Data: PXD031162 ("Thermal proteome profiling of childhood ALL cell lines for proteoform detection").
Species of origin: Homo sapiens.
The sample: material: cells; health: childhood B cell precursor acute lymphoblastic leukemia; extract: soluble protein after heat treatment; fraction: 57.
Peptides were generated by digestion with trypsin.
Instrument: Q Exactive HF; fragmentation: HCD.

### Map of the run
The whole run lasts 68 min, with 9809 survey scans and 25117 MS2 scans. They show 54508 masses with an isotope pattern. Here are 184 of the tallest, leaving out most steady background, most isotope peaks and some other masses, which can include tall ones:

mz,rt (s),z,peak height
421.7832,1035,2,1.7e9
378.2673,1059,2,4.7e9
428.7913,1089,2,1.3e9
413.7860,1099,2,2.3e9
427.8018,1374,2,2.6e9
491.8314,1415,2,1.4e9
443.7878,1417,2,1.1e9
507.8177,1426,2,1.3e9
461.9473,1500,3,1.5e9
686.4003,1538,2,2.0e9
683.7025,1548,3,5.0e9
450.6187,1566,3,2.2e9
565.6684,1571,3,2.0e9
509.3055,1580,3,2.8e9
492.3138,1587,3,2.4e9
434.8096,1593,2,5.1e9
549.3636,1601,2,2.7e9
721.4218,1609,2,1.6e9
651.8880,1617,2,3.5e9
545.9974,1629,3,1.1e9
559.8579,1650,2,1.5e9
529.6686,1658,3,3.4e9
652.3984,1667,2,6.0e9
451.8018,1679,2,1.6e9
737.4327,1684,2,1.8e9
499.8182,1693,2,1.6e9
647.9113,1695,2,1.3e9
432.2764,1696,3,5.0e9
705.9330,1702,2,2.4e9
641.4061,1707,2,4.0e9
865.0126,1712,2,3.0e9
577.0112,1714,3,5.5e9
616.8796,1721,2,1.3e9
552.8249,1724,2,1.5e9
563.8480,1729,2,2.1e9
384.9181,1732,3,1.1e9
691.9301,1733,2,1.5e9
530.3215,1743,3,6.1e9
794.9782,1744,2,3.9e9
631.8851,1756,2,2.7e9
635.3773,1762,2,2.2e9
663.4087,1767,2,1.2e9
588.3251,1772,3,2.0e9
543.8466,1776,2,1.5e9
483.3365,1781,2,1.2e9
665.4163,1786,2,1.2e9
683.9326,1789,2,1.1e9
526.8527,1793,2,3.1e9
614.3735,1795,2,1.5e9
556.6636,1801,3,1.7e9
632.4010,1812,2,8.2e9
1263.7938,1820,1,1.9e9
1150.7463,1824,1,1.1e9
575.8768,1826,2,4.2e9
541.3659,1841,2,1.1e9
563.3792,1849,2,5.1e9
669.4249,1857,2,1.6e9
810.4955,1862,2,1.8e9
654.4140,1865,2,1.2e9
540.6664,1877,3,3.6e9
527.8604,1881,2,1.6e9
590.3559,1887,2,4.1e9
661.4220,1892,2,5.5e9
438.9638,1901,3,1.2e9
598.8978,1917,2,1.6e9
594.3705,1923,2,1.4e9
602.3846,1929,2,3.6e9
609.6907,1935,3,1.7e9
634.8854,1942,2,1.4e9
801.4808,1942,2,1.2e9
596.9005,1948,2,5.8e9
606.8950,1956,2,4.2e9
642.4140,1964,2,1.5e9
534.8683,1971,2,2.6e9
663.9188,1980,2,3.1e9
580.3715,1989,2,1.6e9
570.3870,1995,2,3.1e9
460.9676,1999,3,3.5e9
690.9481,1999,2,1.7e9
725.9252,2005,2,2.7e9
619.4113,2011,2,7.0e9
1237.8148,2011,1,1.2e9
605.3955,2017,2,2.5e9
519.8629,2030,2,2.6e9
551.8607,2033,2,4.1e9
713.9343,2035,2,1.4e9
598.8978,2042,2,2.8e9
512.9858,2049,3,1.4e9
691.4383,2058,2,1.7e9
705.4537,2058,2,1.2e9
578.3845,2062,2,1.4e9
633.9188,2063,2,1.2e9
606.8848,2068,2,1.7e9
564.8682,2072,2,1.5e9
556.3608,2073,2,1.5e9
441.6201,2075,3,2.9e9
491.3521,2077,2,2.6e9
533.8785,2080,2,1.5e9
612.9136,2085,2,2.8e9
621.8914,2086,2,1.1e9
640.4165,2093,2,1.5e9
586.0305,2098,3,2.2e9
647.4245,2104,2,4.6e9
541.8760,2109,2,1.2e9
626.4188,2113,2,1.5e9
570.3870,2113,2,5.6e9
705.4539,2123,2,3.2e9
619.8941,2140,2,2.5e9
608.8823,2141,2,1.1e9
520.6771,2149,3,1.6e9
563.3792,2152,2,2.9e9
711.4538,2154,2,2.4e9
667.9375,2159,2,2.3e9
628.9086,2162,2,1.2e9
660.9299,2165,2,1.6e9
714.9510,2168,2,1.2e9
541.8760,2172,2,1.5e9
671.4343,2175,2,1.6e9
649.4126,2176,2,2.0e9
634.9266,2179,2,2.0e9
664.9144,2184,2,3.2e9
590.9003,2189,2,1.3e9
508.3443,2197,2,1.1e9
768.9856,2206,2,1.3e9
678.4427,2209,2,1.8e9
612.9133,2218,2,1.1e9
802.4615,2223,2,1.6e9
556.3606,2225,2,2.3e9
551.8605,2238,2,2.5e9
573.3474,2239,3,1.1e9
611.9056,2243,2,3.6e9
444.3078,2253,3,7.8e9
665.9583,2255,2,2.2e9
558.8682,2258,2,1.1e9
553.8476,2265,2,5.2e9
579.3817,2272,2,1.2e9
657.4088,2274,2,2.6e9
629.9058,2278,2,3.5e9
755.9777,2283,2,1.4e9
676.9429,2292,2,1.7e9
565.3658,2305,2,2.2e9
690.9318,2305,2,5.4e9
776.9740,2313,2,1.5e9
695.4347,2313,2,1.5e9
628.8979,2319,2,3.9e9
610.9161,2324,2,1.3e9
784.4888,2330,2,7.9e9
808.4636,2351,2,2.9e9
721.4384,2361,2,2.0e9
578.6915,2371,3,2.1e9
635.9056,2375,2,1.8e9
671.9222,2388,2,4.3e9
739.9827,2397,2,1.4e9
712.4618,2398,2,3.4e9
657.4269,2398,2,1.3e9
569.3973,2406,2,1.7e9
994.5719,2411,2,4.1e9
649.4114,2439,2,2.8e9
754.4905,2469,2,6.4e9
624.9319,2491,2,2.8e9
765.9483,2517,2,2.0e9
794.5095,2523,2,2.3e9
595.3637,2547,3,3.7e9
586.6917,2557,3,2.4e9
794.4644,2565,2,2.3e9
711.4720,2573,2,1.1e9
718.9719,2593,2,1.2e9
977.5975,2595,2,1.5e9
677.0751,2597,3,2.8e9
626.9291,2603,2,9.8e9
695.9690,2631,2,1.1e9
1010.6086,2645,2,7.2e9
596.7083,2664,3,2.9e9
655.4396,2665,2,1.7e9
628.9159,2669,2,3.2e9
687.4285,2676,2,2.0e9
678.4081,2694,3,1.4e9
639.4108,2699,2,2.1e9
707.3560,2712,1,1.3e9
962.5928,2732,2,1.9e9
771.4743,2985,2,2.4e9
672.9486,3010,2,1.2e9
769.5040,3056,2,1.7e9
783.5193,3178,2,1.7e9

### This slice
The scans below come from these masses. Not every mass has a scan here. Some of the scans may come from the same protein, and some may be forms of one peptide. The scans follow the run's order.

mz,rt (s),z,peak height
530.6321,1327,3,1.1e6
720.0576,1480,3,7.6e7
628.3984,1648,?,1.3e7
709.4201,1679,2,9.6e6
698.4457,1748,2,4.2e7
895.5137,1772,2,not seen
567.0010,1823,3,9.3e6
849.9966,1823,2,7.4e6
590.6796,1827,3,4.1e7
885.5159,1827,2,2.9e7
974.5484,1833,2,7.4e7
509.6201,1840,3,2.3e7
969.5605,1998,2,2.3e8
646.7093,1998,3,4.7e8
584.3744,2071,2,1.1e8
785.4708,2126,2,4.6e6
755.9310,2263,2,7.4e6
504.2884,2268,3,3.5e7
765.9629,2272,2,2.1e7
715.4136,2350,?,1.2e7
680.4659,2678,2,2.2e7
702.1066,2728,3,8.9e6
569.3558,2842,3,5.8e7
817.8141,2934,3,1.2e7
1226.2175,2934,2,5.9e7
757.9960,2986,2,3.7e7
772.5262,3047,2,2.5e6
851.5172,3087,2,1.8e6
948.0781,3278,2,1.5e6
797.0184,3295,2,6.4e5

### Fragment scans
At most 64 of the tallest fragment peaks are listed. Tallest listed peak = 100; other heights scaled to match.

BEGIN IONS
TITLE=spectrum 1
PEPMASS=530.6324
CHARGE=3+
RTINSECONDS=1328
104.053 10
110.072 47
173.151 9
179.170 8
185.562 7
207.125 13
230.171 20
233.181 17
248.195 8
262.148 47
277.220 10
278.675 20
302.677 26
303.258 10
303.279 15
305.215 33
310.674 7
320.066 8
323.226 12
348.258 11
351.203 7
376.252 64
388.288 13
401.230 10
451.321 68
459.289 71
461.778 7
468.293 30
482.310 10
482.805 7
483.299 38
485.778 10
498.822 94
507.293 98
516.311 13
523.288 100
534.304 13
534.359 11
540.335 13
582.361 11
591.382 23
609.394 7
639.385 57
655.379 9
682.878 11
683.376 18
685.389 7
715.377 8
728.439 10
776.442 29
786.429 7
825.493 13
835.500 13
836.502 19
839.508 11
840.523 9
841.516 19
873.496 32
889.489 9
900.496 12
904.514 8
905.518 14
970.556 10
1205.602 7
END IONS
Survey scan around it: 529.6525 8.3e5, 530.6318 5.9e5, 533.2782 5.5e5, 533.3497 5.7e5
Likeliest peptide: [+304.2071]-AM[+15.9949]PPPHGMK[+304.2071]
Confidence in the match: 99%
Competing matches: none found
Interpreted peaks: 104.053 -> immonium M; 110.072 -> immonium H; 305.215 -> tag ion; 348.258 -> a1; 376.252 -> b1; 451.321 -> y1; 459.289 -> b2-64; 485.778 -> y6(2+); 523.288 -> b2; 534.304 -> y7(2+); 582.361 -> y2; 639.385 -> y3; 776.442 -> y4; 873.496 -> y5; 970.556 -> y6

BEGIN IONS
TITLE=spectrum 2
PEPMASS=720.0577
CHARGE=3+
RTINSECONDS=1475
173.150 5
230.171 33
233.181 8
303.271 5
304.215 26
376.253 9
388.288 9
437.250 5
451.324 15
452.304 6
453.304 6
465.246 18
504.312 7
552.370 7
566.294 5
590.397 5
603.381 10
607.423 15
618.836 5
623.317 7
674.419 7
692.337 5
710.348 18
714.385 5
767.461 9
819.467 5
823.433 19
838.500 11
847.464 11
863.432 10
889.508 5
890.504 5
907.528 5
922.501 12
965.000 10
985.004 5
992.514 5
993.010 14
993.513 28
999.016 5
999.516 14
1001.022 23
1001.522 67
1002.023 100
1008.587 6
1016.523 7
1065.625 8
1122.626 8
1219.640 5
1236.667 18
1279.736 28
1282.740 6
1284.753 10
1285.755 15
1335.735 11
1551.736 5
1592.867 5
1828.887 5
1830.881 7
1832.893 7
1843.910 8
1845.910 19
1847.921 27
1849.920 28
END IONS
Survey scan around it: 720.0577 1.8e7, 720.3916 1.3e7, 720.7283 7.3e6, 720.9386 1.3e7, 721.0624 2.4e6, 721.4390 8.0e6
Likeliest peptide: unidentified
A peptide near this m/z would explain some peaks: [+304.2071]-AGAVASQTK[+304.2071], 2+, precursor 720.94. Ions: 504.312 -> b3; 552.370 -> y2; 603.381 -> b4; 674.419 -> b5; 767.461 -> y4; 838.500 -> y5; 889.508 -> b7; 1065.625 -> y8

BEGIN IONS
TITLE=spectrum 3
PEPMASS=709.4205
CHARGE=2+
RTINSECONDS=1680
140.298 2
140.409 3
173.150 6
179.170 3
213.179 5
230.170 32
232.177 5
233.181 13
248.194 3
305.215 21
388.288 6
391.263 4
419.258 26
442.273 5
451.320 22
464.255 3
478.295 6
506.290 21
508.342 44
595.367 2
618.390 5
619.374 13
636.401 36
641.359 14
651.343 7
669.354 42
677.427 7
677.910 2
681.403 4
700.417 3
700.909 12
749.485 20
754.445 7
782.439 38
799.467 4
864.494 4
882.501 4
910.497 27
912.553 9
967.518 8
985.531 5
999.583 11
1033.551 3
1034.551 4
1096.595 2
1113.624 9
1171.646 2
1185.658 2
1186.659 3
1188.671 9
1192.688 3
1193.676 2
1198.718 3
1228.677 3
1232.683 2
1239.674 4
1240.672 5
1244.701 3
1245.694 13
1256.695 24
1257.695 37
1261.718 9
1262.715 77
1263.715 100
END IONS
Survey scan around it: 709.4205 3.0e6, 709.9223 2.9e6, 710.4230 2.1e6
Likeliest peptide: [+304.2071]-NSYIQGK[+304.2071]
Confidence in the match: 99%
Competing matches: none found
Interpreted peaks: 305.215 -> tag ion; 391.263 -> a1; 419.258 -> b1; 451.320 -> y1; 478.295 -> a2; 506.290 -> b2; 508.342 -> y2; 618.390 -> y3-18; 619.374 -> y3-17; 636.401 -> y3; 641.359 -> a3; 651.343 -> b3-18; 669.354 -> b3; 700.417 -> prec-18(2+); 700.909 -> prec-17(2+); 749.485 -> y4; 754.445 -> a4; 782.439 -> b4; 882.501 -> a5; 910.497 -> b5; 912.553 -> y5; 967.518 -> b6; 999.583 -> y6

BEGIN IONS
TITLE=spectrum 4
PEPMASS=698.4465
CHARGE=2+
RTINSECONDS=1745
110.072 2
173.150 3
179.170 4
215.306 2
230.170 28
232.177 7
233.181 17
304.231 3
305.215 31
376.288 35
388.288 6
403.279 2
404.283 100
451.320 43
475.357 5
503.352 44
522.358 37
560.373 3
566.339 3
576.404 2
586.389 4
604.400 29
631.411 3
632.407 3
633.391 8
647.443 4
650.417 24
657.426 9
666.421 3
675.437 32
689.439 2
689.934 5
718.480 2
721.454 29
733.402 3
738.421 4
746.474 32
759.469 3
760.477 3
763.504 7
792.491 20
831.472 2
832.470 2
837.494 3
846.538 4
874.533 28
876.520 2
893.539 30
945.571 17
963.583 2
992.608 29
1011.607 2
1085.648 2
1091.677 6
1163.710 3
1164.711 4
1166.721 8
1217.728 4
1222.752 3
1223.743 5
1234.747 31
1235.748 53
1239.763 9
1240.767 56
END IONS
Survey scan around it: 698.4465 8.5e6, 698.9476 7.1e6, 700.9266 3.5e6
Likeliest peptide: [+304.2071]-VVTAAQAK[+304.2071]
Confidence in the match: 99%
Competing matches: none found
Interpreted peaks: 305.215 -> tag ion; 376.288 -> a1; 404.283 -> b1; 451.320 -> y1; 475.357 -> a2; 503.352 -> b2; 522.358 -> y2; 576.404 -> a3; 586.389 -> b3-18; 604.400 -> b3; 632.407 -> y3-18; 633.391 -> y3-17; 647.443 -> a4; 650.417 -> y3; 657.426 -> b4-18; 675.437 -> b4; 689.439 -> prec-18(2+); 689.934 -> prec-17(2+); 718.480 -> a5; 721.454 -> y4; 746.474 -> b5; 792.491 -> y5; 846.538 -> a6; 874.533 -> b6; 876.520 -> y6-17; 893.539 -> y6; 945.571 -> b7; 992.608 -> y7

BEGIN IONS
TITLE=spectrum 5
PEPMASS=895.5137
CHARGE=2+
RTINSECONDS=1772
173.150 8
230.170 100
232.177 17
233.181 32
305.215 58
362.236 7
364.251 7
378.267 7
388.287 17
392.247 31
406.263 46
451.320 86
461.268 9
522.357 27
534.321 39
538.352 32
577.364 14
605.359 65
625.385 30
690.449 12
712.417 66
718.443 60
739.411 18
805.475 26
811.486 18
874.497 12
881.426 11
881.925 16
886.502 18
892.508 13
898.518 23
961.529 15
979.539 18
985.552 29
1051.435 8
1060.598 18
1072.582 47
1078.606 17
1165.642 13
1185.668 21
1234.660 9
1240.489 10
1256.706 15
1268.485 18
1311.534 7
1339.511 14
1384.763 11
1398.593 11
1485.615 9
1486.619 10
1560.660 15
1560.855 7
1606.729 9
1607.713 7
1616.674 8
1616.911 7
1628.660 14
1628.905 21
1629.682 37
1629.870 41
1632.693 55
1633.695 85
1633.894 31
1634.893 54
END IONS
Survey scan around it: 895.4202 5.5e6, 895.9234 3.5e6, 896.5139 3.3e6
Likeliest peptide: [+304.2071]-TQALSSSVSSSK[+304.2071]
Confidence in the match: 99%
Competing matches: none found
Interpreted peaks: 305.215 -> tag ion; 378.267 -> a1; 406.263 -> b1; 451.320 -> y1; 534.321 -> b2; 538.352 -> y2; 577.364 -> a3; 605.359 -> b3; 625.385 -> y3; 690.449 -> a4; 712.417 -> y4; 718.443 -> b4; 805.475 -> b5; 811.486 -> y5; 874.497 -> b6-18; 886.502 -> prec-18(2+); 892.508 -> b6; 898.518 -> y6; 961.529 -> b7-18; 979.539 -> b7; 985.552 -> y7; 1060.598 -> b8-18; 1072.582 -> y8; 1078.606 -> b8; 1165.642 -> b9; 1185.668 -> y9; 1234.660 -> b10-18; 1256.706 -> y10; 1384.763 -> y11

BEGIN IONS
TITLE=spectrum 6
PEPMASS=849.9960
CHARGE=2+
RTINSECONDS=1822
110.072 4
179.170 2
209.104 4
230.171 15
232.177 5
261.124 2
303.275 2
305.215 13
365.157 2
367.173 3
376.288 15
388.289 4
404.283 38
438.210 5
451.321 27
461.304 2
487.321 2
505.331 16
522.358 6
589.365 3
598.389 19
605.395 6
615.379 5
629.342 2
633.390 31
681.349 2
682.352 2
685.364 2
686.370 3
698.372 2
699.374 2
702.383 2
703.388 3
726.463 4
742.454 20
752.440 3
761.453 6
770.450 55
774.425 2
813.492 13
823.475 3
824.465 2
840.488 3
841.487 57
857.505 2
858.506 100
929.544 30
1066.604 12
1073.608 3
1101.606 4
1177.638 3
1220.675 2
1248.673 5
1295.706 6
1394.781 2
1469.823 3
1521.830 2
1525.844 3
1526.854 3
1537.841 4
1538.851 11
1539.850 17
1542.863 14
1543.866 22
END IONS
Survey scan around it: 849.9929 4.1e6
Likeliest peptide: [+304.2071]-VTQHAPYFK[+304.2071]
Confidence in the match: 99%
Competing matches: none found
Interpreted peaks: 110.072 -> immonium H; 209.104 -> internal HA; 261.124 -> internal PY; 305.215 -> tag ion; 367.173 -> internal TQH; 376.288 -> a1; 404.283 -> b1; 438.210 -> internal TQHA; 451.321 -> y1; 487.321 -> b2-18; 505.331 -> b2; 598.389 -> y2; 605.395 -> a3; 615.379 -> b3-18; 633.390 -> b3; 742.454 -> a4; 752.440 -> b4-18; 761.453 -> y3; 770.450 -> b4; 813.492 -> a5; 823.475 -> b5-18; 824.465 -> b5-17; 841.487 -> b5; 858.506 -> y4; 929.544 -> y5; 1066.604 -> y6; 1073.608 -> a7; 1101.606 -> b7; 1177.638 -> y7-17; 1220.675 -> a8; 1248.673 -> b8; 1295.706 -> y8

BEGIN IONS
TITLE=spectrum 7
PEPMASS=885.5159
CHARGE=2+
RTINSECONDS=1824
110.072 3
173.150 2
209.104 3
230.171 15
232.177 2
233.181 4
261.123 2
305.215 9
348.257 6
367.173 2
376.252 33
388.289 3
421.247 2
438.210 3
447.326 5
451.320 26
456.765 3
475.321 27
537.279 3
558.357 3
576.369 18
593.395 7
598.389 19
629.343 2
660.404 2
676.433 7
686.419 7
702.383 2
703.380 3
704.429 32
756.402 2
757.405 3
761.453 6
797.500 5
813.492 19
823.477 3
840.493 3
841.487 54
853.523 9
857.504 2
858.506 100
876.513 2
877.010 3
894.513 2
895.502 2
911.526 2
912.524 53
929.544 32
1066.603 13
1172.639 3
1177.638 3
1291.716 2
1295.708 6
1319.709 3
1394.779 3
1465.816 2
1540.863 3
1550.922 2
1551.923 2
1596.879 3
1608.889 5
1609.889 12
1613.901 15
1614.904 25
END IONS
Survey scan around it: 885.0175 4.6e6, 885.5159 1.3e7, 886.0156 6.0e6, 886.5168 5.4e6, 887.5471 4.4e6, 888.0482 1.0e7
Compared with scan 6, this peptide measures about 71.04 Da heavier. The peaks in common include that scan's y1, y2, y3, y4, y5, y6 and y8. Moved by the same mass: scan 6's b1 to 475.321 (b2 here), b2 to 576.369 (b3 here), b3 to 704.429 (b4 here), b4 to 841.487 (b5 here), b5 to 912.524 (b6 here).
Likeliest peptide: [+304.2071]-AVTQHAPYFK[+304.2071]
Confidence in the match: 99%
Competing matches: none found
Interpreted peaks: 110.072 -> immonium H; 209.104 -> internal HA; 261.123 -> internal PY; 305.215 -> tag ion; 348.257 -> a1; 367.173 -> internal TQH; 376.252 -> b1; 421.247 -> b5(2+); 438.210 -> internal TQHA; 447.326 -> a2; 451.320 -> y1; 456.765 -> b6(2+); 475.321 -> b2; 558.357 -> b3-18; 576.369 -> b3; 598.389 -> y2; 676.433 -> a4; 686.419 -> b4-18; 704.429 -> b4; 761.453 -> y3; 813.492 -> a5; 823.477 -> b5-18; 840.493 -> y4-18; 841.487 -> b5; 858.506 -> y4; 876.513 -> prec-18(2+); 877.010 -> prec-17(2+); 894.513 -> b6-18; 895.502 -> b6-17; 912.524 -> b6; 929.544 -> y5; 1066.603 -> y6; 1172.639 -> b8; 1177.638 -> y7-17; 1291.716 -> a9; 1295.708 -> y8; 1319.709 -> b9; 1394.779 -> y9

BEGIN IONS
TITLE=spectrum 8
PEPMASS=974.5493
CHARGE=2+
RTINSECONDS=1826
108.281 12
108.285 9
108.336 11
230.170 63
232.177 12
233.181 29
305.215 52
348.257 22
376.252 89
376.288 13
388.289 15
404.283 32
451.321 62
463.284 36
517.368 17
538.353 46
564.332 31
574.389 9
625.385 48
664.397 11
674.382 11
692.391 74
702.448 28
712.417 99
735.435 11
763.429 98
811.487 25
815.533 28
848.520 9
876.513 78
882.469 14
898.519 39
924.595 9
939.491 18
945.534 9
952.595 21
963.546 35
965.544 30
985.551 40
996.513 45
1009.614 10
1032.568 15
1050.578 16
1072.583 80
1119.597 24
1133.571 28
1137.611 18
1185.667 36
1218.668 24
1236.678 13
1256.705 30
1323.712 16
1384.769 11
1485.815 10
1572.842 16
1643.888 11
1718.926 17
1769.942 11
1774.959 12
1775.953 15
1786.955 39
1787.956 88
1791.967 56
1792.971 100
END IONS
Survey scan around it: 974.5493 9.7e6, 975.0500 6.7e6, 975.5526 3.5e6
Against scan 5, the neutral mass is about 158.07 Da heavier. Recurring here: that scan's y4, y5, y6, y7, y8, y9, y10 and y11. Shifted by that mass: scan 5's b1 to 564.332 (b3 here), b2 to 692.391 (b4 here), b3 to 763.429 (b5 here), b4 to 876.513 (b6 here), b5 to 963.546 (b7 here).
Likeliest peptide: [+304.2071]-ASTQALSSSVSSSK[+304.2071]
Confidence in the match: 99%
Competing matches: none found
Interpreted peaks: 305.215 -> tag ion; 348.257 -> a1; 376.252 -> b1; 451.321 -> y1; 463.284 -> b2; 538.353 -> y2; 564.332 -> b3; 625.385 -> y3; 664.397 -> a4; 674.382 -> b4-18; 692.391 -> b4; 712.417 -> y4; 735.435 -> a5; 763.429 -> b5; 811.487 -> y5; 848.520 -> a6; 876.513 -> b6; 898.519 -> y6; 945.534 -> b7-18; 963.546 -> b7; 965.544 -> prec-18(2+); 985.551 -> y7; 1032.568 -> b8-18; 1050.578 -> b8; 1072.583 -> y8; 1119.597 -> b9-18; 1137.611 -> b9; 1185.667 -> y9; 1218.668 -> b10-18; 1236.678 -> b10; 1256.705 -> y10; 1323.712 -> b11; 1384.769 -> y11; 1485.815 -> y12; 1572.842 -> y13

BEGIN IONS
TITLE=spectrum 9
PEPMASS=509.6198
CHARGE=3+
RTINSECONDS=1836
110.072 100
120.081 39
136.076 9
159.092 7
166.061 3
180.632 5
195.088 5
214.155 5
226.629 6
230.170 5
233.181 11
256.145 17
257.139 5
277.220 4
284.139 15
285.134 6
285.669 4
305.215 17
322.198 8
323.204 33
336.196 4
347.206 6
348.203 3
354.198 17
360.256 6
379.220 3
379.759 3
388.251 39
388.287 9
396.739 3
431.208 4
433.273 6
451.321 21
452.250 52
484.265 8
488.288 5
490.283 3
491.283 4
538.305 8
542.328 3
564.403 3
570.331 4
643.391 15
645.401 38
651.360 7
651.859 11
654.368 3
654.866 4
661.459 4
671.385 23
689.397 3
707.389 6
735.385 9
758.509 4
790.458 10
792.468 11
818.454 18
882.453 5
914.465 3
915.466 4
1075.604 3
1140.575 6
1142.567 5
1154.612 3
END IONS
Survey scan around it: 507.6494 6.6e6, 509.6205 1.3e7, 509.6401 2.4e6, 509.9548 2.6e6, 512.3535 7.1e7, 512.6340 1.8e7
Likeliest peptide: [+304.2071]-M[+15.9949]PWFHGK[+304.2071]
Confidence in the match: 90%
Competing matches: none found
Interpreted peaks: 110.072 -> immonium H; 120.081 -> immonium F; 159.092 -> immonium W; 195.088 -> internal HG; 256.145 -> internal PW-28; 257.139 -> internal FH-28; 284.139 -> internal PW; 285.134 -> internal FH; 305.215 -> tag ion; 323.204 -> y3(2+); 396.739 -> y4(2+); 431.208 -> internal PWF; 451.321 -> y1; 452.250 -> b1; 488.288 -> prec-64(3+); 538.305 -> y6(2+); 645.401 -> y3; 671.385 -> b3-64; 707.389 -> a3; 735.385 -> b3; 792.468 -> y4; 818.454 -> b4-64; 882.453 -> b4; 1075.604 -> y6

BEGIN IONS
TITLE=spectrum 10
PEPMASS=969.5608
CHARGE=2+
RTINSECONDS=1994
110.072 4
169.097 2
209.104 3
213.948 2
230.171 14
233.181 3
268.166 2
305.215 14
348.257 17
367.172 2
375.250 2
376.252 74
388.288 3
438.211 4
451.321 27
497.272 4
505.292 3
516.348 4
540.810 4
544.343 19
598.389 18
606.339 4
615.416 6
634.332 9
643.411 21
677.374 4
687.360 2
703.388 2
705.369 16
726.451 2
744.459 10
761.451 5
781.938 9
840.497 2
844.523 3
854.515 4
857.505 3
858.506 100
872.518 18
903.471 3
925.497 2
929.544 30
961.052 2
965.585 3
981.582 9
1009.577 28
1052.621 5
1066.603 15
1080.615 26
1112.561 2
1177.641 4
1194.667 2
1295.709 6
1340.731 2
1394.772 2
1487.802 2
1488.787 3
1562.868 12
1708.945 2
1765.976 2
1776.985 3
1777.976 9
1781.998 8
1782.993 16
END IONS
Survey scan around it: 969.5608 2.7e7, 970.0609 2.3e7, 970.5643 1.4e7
Relative to scan 7, this peptide measures about 168.09 Da heavier. Recurring here: scan 7's y1, y2, y3, y4, y5, y6, y8 and y9. Shifted by that mass, divided by the ion's charge: that scan's b2 to 643.411 (b4 here), b3 to 744.459 (b5 here), b4 to 872.518 (b6 here), b5 to 1009.577 (b7 here), b5(2+) to 505.292 (b7(2+) here).
Likeliest peptide: [+304.2071]-APAVTQHAPYFK[+304.2071]
Confidence in the match: 99%
Competing matches: none found
Interpreted peaks: 110.072 -> immonium H; 169.097 -> internal PA; 209.104 -> internal HA; 268.166 -> internal PAV; 305.215 -> tag ion; 348.257 -> a1; 367.172 -> internal TQH; 376.252 -> b1; 438.211 -> internal TQHA; 451.321 -> y1; 497.272 -> internal PAVTQ; 505.292 -> b7(2+); 516.348 -> a3; 540.810 -> b8(2+); 544.343 -> b3; 598.389 -> y2; 615.416 -> a4; 634.332 -> internal PAVTQH; 643.411 -> b4; 726.451 -> b5-18; 744.459 -> b5; 761.451 -> y3; 781.938 -> y11(2+); 840.497 -> y4-18; 844.523 -> a6; 854.515 -> b6-18; 858.506 -> y4; 872.518 -> b6; 929.544 -> y5; 961.052 -> prec-17(2+); 981.582 -> a7; 1009.577 -> b7; 1052.621 -> a8; 1066.603 -> y6; 1080.615 -> b8; 1177.641 -> y7-17; 1194.667 -> y7; 1295.709 -> y8; 1340.731 -> b10; 1394.772 -> y9; 1487.802 -> b11; 1562.868 -> y11

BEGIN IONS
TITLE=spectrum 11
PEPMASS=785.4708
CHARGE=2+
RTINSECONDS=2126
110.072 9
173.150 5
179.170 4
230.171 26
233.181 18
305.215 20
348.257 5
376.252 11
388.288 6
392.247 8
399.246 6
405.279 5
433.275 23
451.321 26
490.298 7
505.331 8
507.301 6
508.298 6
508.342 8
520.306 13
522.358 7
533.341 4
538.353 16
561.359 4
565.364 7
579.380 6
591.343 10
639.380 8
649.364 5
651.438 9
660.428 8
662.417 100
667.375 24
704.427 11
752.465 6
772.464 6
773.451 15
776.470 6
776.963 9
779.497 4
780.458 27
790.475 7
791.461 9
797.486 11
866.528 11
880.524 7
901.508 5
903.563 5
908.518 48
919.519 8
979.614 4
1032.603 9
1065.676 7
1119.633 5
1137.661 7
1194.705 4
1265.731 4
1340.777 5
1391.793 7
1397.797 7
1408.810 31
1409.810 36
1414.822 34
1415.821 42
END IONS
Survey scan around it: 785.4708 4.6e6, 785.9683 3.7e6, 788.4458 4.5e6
Likeliest peptide: [+304.2071]-ANTLSQLSK[+304.2071]
Confidence in the match: 90%
Competing matches: none found
Interpreted peaks: 305.215 -> tag ion; 348.257 -> a1; 376.252 -> b1; 451.321 -> y1; 490.298 -> b2; 538.353 -> y2; 591.343 -> b3; 651.438 -> y3; 704.427 -> b4; 773.451 -> b5-18; 776.470 -> prec-18(2+); 776.963 -> prec-17(2+); 779.497 -> y4; 791.461 -> b5; 866.528 -> y5; 901.508 -> b6-18; 919.519 -> b6; 979.614 -> y6; 1032.603 -> b7; 1119.633 -> b8; 1194.705 -> y8

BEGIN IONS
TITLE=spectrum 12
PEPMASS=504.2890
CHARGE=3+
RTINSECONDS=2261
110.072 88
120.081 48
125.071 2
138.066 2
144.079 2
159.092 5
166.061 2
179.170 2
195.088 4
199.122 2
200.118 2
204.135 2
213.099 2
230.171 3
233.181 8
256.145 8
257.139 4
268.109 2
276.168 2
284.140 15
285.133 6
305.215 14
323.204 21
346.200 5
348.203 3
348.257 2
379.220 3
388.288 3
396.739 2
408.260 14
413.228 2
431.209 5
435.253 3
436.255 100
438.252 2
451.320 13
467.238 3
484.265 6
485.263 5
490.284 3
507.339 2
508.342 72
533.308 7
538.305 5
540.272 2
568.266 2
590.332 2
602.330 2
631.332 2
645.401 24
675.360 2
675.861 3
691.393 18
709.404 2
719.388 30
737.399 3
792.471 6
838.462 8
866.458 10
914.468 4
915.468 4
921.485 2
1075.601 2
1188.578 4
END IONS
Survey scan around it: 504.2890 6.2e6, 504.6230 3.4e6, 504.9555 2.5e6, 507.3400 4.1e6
Relative to scan 9, this peptide measures about 15.99 Da lighter. Shared peaks include that scan's y1, y3, y3(2+), y4, y4(2+), y6 and y6(2+). Shifted by that mass: scan 9's b1 to 436.255, b3 to 719.388, b4 to 866.458.
Likeliest peptide: [+304.2071]-MPWFHGK[+304.2071]
Confidence in the match: 99%
Competing matches: none found
Interpreted peaks: 110.072 -> immonium H; 120.081 -> immonium F; 159.092 -> immonium W; 195.088 -> internal HG; 256.145 -> internal PW-28; 257.139 -> internal FH-28; 284.140 -> internal PW; 285.133 -> internal FH; 305.215 -> tag ion; 323.204 -> y3(2+); 396.739 -> y4(2+); 408.260 -> a1; 431.209 -> internal PWF; 436.255 -> b1; 451.320 -> y1; 508.342 -> y2; 533.308 -> b2; 538.305 -> y6(2+); 568.266 -> internal PWFH; 645.401 -> y3; 691.393 -> a3; 719.388 -> b3; 792.471 -> y4; 838.462 -> a4; 866.458 -> b4; 1075.601 -> y6

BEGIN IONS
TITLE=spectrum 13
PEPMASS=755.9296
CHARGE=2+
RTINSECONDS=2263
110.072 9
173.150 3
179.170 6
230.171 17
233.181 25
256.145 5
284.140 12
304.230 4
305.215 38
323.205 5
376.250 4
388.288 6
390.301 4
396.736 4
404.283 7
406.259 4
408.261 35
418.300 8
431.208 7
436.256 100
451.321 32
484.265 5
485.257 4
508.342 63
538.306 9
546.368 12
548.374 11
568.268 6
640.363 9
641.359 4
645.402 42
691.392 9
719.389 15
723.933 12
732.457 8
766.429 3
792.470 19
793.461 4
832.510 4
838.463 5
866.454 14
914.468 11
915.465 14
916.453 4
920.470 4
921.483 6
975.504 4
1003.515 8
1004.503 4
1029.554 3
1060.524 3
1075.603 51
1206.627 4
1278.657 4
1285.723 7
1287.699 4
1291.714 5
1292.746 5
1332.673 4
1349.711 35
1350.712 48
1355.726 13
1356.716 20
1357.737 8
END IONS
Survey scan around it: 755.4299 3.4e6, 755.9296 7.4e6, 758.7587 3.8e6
The same neutral mass as scan 12, in a different charge state and at about the same time. Shared peaks include scan 12's b4, y1, y2, y3, y4, y4(2+), y6 and y6(2+).
Likeliest peptide: [+304.2071]-MPWFHGK[+304.2071]
Confidence in the match: 95%
Competing matches: none found
Interpreted peaks: 110.072 -> immonium H; 256.145 -> internal PW-28; 284.140 -> internal PW; 305.215 -> tag ion; 396.736 -> y4(2+); 408.261 -> a1; 431.208 -> internal PWF; 436.256 -> b1; 451.321 -> y1; 508.342 -> y2; 538.306 -> y6(2+); 568.268 -> internal PWFH; 645.402 -> y3; 691.392 -> a3; 719.389 -> b3; 792.470 -> y4; 838.463 -> a4; 866.454 -> b4; 1003.515 -> b5; 1075.603 -> y6

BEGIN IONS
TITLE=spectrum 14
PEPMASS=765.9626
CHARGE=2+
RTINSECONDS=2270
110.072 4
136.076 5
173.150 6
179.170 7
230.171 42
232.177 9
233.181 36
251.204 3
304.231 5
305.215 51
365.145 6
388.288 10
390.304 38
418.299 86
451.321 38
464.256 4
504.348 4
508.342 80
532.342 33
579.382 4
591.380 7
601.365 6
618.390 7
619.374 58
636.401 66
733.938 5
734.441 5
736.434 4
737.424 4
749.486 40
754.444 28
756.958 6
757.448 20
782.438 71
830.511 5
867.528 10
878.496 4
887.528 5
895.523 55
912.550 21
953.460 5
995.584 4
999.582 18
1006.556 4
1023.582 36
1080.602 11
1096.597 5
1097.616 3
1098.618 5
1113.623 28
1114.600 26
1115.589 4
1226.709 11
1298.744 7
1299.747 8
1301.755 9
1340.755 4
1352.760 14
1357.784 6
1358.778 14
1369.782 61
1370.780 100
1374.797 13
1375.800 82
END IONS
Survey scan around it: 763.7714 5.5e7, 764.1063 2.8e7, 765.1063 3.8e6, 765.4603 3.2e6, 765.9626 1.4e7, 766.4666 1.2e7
Compared with scan 3, this peptide measures about 113.08 Da heavier. Recurring here: that scan's y1, y2, y3, y4, y5 and y6. Moved by the same mass: scan 3's b1 to 532.342 (b2 here), b2 to 619.374 (b3 here), b3 to 782.438 (b4 here), b4 to 895.523 (b5 here), b5 to 1023.582 (b6 here).
Likeliest peptide: [+304.2071]-LNSYIQGK[+304.2071]
Confidence in the match: 99%
Competing matches: none found
Interpreted peaks: 136.076 -> immonium Y; 305.215 -> tag ion; 365.145 -> internal NSY; 390.304 -> a1; 418.299 -> b1; 451.321 -> y1; 504.348 -> a2; 508.342 -> y2; 532.342 -> b2; 591.380 -> a3; 601.365 -> b3-18; 618.390 -> y3-18; 619.374 -> b3; 636.401 -> y3; 749.486 -> y4; 754.444 -> a4; 756.958 -> prec-18(2+); 757.448 -> prec-17(2+); 782.438 -> b4; 867.528 -> a5; 878.496 -> b5-17; 895.523 -> b5; 912.550 -> y5; 995.584 -> a6; 999.582 -> y6; 1006.556 -> b6-17; 1023.582 -> b6; 1080.602 -> b7; 1096.597 -> y7-17; 1113.623 -> y7

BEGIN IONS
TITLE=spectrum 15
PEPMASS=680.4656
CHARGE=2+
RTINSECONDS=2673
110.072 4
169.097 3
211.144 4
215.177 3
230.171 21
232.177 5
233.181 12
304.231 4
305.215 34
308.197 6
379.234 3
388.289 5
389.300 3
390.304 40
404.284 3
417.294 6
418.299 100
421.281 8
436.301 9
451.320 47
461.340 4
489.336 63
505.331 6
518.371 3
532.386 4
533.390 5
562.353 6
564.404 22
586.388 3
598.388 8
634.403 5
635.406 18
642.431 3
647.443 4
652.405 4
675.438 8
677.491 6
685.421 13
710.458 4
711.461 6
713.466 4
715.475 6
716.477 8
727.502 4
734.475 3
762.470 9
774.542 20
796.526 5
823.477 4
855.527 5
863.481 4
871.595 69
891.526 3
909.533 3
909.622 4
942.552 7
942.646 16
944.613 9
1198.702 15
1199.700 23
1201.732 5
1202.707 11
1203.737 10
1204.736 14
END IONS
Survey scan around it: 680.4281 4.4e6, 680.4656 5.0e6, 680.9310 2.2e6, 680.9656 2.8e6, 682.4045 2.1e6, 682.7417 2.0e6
Likeliest peptide: [+304.2071]-IAPPIIK[+304.2071]
Confidence in the match: 85%
Competing matches: [+304.2071]-IAPPLIK[+304.2071] (prob. 15%)
Interpreted peaks (top candidate): 169.097 -> internal AP; 211.144 -> internal PI; 305.215 -> tag ion; 308.197 -> internal PPI; 379.234 -> internal APPI; 390.304 -> a1; 418.299 -> b1; 421.281 -> internal PPII; 436.301 -> y5(2+); 451.320 -> y1; 461.340 -> a2; 489.336 -> b2; 564.404 -> y2; 586.388 -> b3; 677.491 -> y3; 774.542 -> y4; 796.526 -> b5; 871.595 -> y5

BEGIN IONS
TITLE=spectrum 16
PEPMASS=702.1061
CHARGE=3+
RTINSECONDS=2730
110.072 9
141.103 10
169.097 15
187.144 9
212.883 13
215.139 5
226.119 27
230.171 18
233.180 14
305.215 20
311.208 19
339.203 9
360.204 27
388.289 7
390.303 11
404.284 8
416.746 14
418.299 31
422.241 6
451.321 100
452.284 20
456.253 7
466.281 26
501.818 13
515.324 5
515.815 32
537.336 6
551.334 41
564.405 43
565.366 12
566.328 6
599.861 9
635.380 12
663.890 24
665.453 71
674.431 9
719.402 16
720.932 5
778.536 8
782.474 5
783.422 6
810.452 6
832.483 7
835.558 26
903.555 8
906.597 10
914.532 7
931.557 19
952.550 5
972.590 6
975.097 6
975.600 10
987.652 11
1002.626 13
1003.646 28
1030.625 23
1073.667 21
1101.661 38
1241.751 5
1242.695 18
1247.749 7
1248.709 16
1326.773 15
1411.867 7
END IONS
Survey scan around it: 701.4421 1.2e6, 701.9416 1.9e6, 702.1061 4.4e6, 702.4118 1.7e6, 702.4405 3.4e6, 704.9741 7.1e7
Likeliest peptide: [+304.2071]-RE[+14.0157]DLVVAPAGITLK[+304.2071]
Confidence in the match: 55%
Competing matches: [+304.2071]-RED[+14.0157]LVVAPAGITLK[+304.2071] (prob. 30%); [+304.2071]-R[+14.0157]EDLVVAPAGITLK[+304.2071] (prob. 5%)
Interpreted peaks (top candidate): 141.103 -> internal AP-28; 169.097 -> internal AP; 187.144 -> internal IT-28; 215.139 -> internal IT; 226.119 -> internal PAG; 305.215 -> tag ion; 339.203 -> internal VAPA; 360.204 -> b3(2+); 416.746 -> b4(2+); 451.321 -> y1; 466.281 -> b5(2+); 515.815 -> b6(2+); 551.334 -> b7(2+); 564.405 -> y2; 599.861 -> b8(2+); 635.380 -> b9(2+); 663.890 -> b10(2+); 665.453 -> y3; 719.402 -> b3; 778.536 -> y4; 832.483 -> b4; 835.558 -> y5; 903.555 -> a5; 906.597 -> y6; 914.532 -> b5-17; 931.557 -> b5; 1002.626 -> a6; 1003.646 -> y7; 1030.625 -> b6; 1073.667 -> a7; 1101.661 -> b7; 1326.773 -> b10

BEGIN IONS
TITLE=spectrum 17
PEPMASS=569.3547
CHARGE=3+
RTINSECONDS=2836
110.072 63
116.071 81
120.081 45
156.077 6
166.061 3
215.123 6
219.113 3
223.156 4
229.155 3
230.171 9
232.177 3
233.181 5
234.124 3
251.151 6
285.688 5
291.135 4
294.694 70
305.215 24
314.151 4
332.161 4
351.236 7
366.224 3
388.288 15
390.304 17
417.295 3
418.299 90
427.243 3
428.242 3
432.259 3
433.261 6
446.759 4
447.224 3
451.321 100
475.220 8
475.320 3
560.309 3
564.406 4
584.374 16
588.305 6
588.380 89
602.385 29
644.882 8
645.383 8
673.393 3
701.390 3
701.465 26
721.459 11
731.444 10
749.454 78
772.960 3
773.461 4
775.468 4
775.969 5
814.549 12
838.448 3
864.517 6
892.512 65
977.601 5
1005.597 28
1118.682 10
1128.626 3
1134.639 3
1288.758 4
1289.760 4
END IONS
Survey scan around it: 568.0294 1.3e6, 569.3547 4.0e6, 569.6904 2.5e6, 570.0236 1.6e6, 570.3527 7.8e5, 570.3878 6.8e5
Likeliest peptide: [+304.2071]-LPSFE[+14.0157]LLHK[+304.2071]
Confidence in the match: 90%
Competing matches: none found
Interpreted peaks: 110.072 -> immonium H; 120.081 -> immonium F; 223.156 -> internal LH-28; 251.151 -> internal LH; 291.135 -> internal FE[+14.0157]; 294.694 -> y2(2+); 305.215 -> tag ion; 314.151 -> internal PSF-18; 332.161 -> internal PSF; 351.236 -> y3(2+); 390.304 -> a1; 418.299 -> b1; 451.321 -> y1; 475.220 -> internal PSFE[+14.0157]; 584.374 -> b3-18; 588.305 -> internal PSFE[+14.0157]L; 588.380 -> y2; 602.385 -> b3; 644.882 -> y8(2+); 645.383 -> y8(2+) 13C; 701.390 -> internal PSFE[+14.0157]LL; 701.465 -> y3; 721.459 -> a4; 731.444 -> b4-18; 749.454 -> b4; 814.549 -> y4; 864.517 -> a5; 892.512 -> b5; 977.601 -> a6; 1005.597 -> b6; 1118.682 -> b7; 1288.758 -> y8; 1289.760 -> y8 13C

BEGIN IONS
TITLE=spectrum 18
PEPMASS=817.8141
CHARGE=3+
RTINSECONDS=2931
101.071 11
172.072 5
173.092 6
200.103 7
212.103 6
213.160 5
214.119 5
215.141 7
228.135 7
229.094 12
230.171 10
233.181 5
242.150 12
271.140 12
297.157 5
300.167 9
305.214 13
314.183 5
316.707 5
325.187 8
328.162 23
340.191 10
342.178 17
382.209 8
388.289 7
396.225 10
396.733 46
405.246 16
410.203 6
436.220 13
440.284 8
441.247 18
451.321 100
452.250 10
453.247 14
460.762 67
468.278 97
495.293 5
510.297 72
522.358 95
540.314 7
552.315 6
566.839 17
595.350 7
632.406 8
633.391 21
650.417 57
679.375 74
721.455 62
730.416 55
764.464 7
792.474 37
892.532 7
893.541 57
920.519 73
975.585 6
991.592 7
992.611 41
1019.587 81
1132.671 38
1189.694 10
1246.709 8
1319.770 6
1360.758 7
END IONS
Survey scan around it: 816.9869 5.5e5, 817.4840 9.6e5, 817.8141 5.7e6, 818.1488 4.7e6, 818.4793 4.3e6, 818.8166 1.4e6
Compared with scan 4, the neutral mass is about 1055.54 Da heavier. The peaks in common include that scan's y1, y2, y3, y4, y6 and y7.
Likeliest peptide: [+304.2071]-YPNLQVIGGNVVTAAQAK[+304.2071]
Confidence in the match: 99%
Competing matches: none found
Interpreted peaks: 101.071 -> immonium Q; 172.072 -> internal GN; 173.092 -> internal TA; 200.103 -> internal AQ; 212.103 -> internal PN; 213.160 -> internal VI; 214.119 -> internal NV; 228.135 -> internal NL; 229.094 -> internal GGN; 242.150 -> internal LQ; 271.140 -> internal GNV; 305.214 -> tag ion; 325.187 -> internal PNL; 328.162 -> internal GGNV; 342.178 -> internal IGGN; 440.284 -> a1; 451.321 -> y1; 453.247 -> internal PNLQ; 468.278 -> b1; 522.358 -> y2; 552.315 -> internal PNLQV; 632.406 -> y3-18; 633.391 -> y3-17; 650.417 -> y3; 679.375 -> b3; 721.455 -> y4; 893.541 -> y6; 920.519 -> b5; 975.585 -> y7-17; 991.592 -> a6; 992.611 -> y7; 1019.587 -> b6; 1132.671 -> b7; 1189.694 -> b8; 1246.709 -> b9; 1319.770 -> y11; 1360.758 -> b10

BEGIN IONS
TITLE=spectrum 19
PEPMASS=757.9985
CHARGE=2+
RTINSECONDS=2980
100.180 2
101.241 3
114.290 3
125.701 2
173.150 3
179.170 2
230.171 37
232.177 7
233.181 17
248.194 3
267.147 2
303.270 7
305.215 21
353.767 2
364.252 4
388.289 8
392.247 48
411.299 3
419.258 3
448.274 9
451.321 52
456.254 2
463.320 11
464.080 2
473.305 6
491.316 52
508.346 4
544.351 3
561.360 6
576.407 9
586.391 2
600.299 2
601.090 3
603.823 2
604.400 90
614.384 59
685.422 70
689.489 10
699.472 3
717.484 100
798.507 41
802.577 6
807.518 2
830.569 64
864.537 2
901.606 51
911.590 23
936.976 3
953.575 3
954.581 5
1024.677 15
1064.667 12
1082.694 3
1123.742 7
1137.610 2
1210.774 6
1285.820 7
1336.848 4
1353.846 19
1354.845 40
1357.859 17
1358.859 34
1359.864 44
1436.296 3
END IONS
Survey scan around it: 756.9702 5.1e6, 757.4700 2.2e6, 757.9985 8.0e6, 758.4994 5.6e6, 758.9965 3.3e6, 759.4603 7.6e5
Likeliest peptide: [+304.2071]-SVLLLAYK[+304.2071]
Confidence in the match: 99%
Competing matches: none found
Interpreted peaks: 305.215 -> tag ion; 364.252 -> a1; 392.247 -> b1; 411.299 -> internal LLLA; 451.321 -> y1; 463.320 -> a2; 473.305 -> b2-18; 491.316 -> b2; 576.407 -> a3; 586.391 -> b3-18; 604.400 -> b3; 614.384 -> y2; 685.422 -> y3; 689.489 -> a4; 699.472 -> b4-18; 717.484 -> b4; 798.507 -> y4; 802.577 -> a5; 830.569 -> b5; 901.606 -> b6; 911.590 -> y5; 1024.677 -> y6; 1064.667 -> b7; 1123.742 -> y7

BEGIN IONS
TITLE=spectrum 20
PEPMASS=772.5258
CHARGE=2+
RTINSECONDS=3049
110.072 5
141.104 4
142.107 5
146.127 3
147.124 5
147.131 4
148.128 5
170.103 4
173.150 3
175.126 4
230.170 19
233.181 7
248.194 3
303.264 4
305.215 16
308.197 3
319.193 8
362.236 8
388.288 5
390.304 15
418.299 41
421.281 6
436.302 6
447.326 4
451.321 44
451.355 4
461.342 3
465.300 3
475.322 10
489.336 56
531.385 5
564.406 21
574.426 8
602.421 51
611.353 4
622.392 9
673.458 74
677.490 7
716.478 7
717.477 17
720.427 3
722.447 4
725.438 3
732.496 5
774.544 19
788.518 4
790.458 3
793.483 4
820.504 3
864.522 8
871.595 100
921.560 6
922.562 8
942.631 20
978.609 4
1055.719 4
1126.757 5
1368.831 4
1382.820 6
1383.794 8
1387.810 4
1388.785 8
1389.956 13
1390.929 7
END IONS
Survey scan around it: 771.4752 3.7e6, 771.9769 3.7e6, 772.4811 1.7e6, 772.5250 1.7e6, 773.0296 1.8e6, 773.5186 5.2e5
Relative to scan 15, the neutral mass is about 184.12 Da heavier. The peaks in common include that scan's b1, b2, y1, y2, y3, y4, y5 and y5(2+).
Likeliest peptide: [+304.2071]-LAIAPPIIK[+304.2071]
Confidence in the match: 99%
Competing matches: none found
Interpreted peaks: 305.215 -> tag ion; 308.197 -> internal PPI; 390.304 -> a1; 418.299 -> b1; 421.281 -> internal PPII; 436.302 -> y5(2+); 451.321 -> y1; 461.342 -> a2; 489.336 -> b2; 564.406 -> y2; 574.426 -> a3; 602.421 -> b3; 673.458 -> b4; 677.490 -> y3; 774.544 -> y4; 871.595 -> y5; 942.631 -> y6; 1055.719 -> y7; 1126.757 -> y8

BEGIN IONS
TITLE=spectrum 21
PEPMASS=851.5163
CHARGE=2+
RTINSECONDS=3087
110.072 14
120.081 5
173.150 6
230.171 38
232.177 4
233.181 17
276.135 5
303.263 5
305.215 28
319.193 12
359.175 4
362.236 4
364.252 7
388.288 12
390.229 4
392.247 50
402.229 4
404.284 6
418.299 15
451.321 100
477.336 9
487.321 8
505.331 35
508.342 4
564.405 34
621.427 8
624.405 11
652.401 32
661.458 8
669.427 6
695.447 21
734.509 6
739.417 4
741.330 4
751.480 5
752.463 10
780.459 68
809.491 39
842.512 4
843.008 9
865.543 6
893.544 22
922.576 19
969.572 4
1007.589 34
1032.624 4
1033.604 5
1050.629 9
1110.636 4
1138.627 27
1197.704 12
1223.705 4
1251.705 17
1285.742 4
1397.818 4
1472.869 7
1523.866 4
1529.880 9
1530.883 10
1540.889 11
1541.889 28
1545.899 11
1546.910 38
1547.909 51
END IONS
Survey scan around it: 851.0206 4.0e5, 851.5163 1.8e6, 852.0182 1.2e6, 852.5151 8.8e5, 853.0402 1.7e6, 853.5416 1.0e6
Likeliest peptide: [+304.2071]-SIFQINMIK[+304.2071]
Confidence in the match: 99%
Competing matches: none found
Interpreted peaks: 120.081 -> immonium F; 276.135 -> internal FQ; 305.215 -> tag ion; 359.175 -> internal INM; 364.252 -> a1; 392.247 -> b1; 451.321 -> y1; 477.336 -> a2; 487.321 -> b2-18; 505.331 -> b2; 564.405 -> y2; 624.405 -> a3; 652.401 -> b3; 695.447 -> y3; 752.463 -> a4; 780.459 -> b4; 809.491 -> y4; 842.512 -> prec-18(2+); 843.008 -> prec-17(2+); 865.543 -> a5; 893.544 -> b5; 922.576 -> y5; 1007.589 -> b6; 1033.604 -> y6-17; 1050.629 -> y6; 1110.636 -> a7; 1138.627 -> b7; 1197.704 -> y7; 1251.705 -> b8

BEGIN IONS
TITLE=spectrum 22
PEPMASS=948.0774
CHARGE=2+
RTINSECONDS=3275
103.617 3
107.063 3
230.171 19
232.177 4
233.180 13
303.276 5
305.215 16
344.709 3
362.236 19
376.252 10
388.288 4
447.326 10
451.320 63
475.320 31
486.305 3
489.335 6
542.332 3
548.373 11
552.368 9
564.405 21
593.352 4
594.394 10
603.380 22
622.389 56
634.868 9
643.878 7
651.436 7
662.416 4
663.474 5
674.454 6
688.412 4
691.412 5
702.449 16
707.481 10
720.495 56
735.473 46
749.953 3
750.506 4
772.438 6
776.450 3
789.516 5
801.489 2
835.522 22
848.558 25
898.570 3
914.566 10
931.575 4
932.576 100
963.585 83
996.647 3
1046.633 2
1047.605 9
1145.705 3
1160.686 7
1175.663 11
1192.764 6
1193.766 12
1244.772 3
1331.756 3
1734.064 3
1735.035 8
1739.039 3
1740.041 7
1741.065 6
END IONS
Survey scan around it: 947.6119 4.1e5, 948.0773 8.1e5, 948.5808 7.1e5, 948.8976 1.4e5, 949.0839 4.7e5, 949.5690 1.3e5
Likeliest peptide: [+304.2071]-GLFIIDPN[+0.9840]GVIK[+304.2071]
Confidence in the match: 99%
Competing matches: none found
Interpreted peaks: 305.215 -> tag ion; 362.236 -> b1; 447.326 -> a2; 451.320 -> y1; 475.320 -> b2; 564.405 -> y2; 594.394 -> a3; 622.389 -> b3; 663.474 -> y3; 707.481 -> a4; 720.495 -> y4; 735.473 -> b4; 835.522 -> y5; 848.558 -> b5; 932.576 -> y6; 963.585 -> b6; 1047.605 -> y7; 1160.686 -> y8; 1175.663 -> b8; 1331.756 -> b10

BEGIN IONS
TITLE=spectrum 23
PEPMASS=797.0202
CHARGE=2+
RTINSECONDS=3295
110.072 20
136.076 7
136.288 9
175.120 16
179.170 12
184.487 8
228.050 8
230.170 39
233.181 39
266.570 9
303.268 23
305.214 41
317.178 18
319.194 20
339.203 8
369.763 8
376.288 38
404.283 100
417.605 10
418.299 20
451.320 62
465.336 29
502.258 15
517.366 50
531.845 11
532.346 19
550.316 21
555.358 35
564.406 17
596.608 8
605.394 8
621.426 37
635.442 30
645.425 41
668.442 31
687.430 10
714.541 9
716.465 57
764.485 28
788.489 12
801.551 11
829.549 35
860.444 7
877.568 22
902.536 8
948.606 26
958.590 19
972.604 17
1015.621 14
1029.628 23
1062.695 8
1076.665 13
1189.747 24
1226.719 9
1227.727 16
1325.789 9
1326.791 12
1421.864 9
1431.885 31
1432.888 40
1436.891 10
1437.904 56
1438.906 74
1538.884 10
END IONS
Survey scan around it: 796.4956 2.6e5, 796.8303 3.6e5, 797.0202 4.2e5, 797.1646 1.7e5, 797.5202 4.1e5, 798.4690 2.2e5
Likeliest peptide: [+304.2071]-VLQALE[+14.0157]GLK[+304.2071]
Confidence in the match: 90%
Competing matches: none found
Interpreted peaks: 305.214 -> tag ion; 376.288 -> a1; 404.283 -> b1; 451.320 -> y1; 517.366 -> b2; 564.406 -> y2; 621.426 -> y3; 645.425 -> b3; 716.465 -> b4; 764.485 -> y4; 801.551 -> a5; 829.549 -> b5; 877.568 -> y5; 948.606 -> y6; 972.604 -> b6; 1029.628 -> b7; 1076.665 -> y7; 1189.747 -> y8

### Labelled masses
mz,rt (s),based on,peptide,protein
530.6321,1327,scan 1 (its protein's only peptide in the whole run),[+304.2071]-AM[+15.9949]PPPHGMK[+304.2071],SCAF4 (rests on one peptide)
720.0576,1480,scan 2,not assigned,-
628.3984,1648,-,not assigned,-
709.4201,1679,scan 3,[+304.2071]-NSYIQGK[+304.2071],HEBP2
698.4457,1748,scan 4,[+304.2071]-VVTAAQAK[+304.2071],IMPDH2 (or a close relative)
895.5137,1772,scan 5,[+304.2071]-TQALSSSVSSSK[+304.2071],DDB1
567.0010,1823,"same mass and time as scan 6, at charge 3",[+304.2071]-VTQHAPYFK[+304.2071],PRDX3
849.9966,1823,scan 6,[+304.2071]-VTQHAPYFK[+304.2071],PRDX3
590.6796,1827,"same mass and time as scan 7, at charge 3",[+304.2071]-AVTQHAPYFK[+304.2071],PRDX3
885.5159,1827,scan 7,[+304.2071]-AVTQHAPYFK[+304.2071],PRDX3
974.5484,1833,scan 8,[+304.2071]-ASTQALSSSVSSSK[+304.2071],DDB1
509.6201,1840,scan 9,[+304.2071]-M[+15.9949]PWFHGK[+304.2071],CSK (or a close relative)
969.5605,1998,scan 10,[+304.2071]-APAVTQHAPYFK[+304.2071],PRDX3
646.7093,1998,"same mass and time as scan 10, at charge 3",[+304.2071]-APAVTQHAPYFK[+304.2071],PRDX3
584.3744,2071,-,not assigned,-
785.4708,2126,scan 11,[+304.2071]-ANTLSQLSK[+304.2071],-
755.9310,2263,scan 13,[+304.2071]-MPWFHGK[+304.2071],CSK (or a close relative)
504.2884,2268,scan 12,[+304.2071]-MPWFHGK[+304.2071],CSK (or a close relative)
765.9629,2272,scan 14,[+304.2071]-LNSYIQGK[+304.2071],HEBP2
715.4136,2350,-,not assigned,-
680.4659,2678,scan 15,[+304.2071]-IAPPIIK[+304.2071],DDB1 (or a close relative)
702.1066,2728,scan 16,[+304.2071]-RE[+14.0157]DLVVAPAGITLK[+304.2071] (site uncertain),IMPDH2
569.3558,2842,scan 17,[+304.2071]-LPSFE[+14.0157]LLHK[+304.2071],DDB1
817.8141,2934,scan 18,[+304.2071]-YPNLQVIGGNVVTAAQAK[+304.2071],IMPDH2
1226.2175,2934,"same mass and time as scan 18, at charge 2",[+304.2071]-YPNLQVIGGNVVTAAQAK[+304.2071],IMPDH2
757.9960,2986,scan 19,[+304.2071]-SVLLLAYK[+304.2071],DDB1
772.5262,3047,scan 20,[+304.2071]-LAIAPPIIK[+304.2071],DDB1
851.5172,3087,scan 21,[+304.2071]-SIFQINMIK[+304.2071],IMPDH2
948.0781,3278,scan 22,[+304.2071]-GLFIIDPN[+0.9840]GVIK[+304.2071],PRDX3
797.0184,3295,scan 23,[+304.2071]-VLQALE[+14.0157]GLK[+304.2071],RPS19

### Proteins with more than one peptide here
- Scans 3 and 14: 2 peptides of Heme-binding protein 2 (HEBP2, Q9Y5Z4). These scans cover residues 69-76 of its 205 residues.
- Scans 4, 16, 18 and 21: 4 peptides of Inosine-5'-monophosphate dehydrogenase 2 (IMPDH2, P12268). These scans cover residues 182-195, 280-288 and 294-311 of its 514 residues. 1 of the peptides could also come from a close relative.
- Scans 5, 8, 15, 17, 19 and 20: 6 peptides of DNA damage-binding protein 1 (DDB1, Q16531). These scans cover residues 246-254, 571-579, 756-769 and 929-936 of its 1140 residues. 1 of the peptides could also come from a close relative.
- Scans 6, 7, 10 and 22: 4 peptides of Thioredoxin-dependent peroxide reductase, mitochondrial (PRDX3, P30048). These scans cover residues 62-73 and 185-196 of its 256 residues.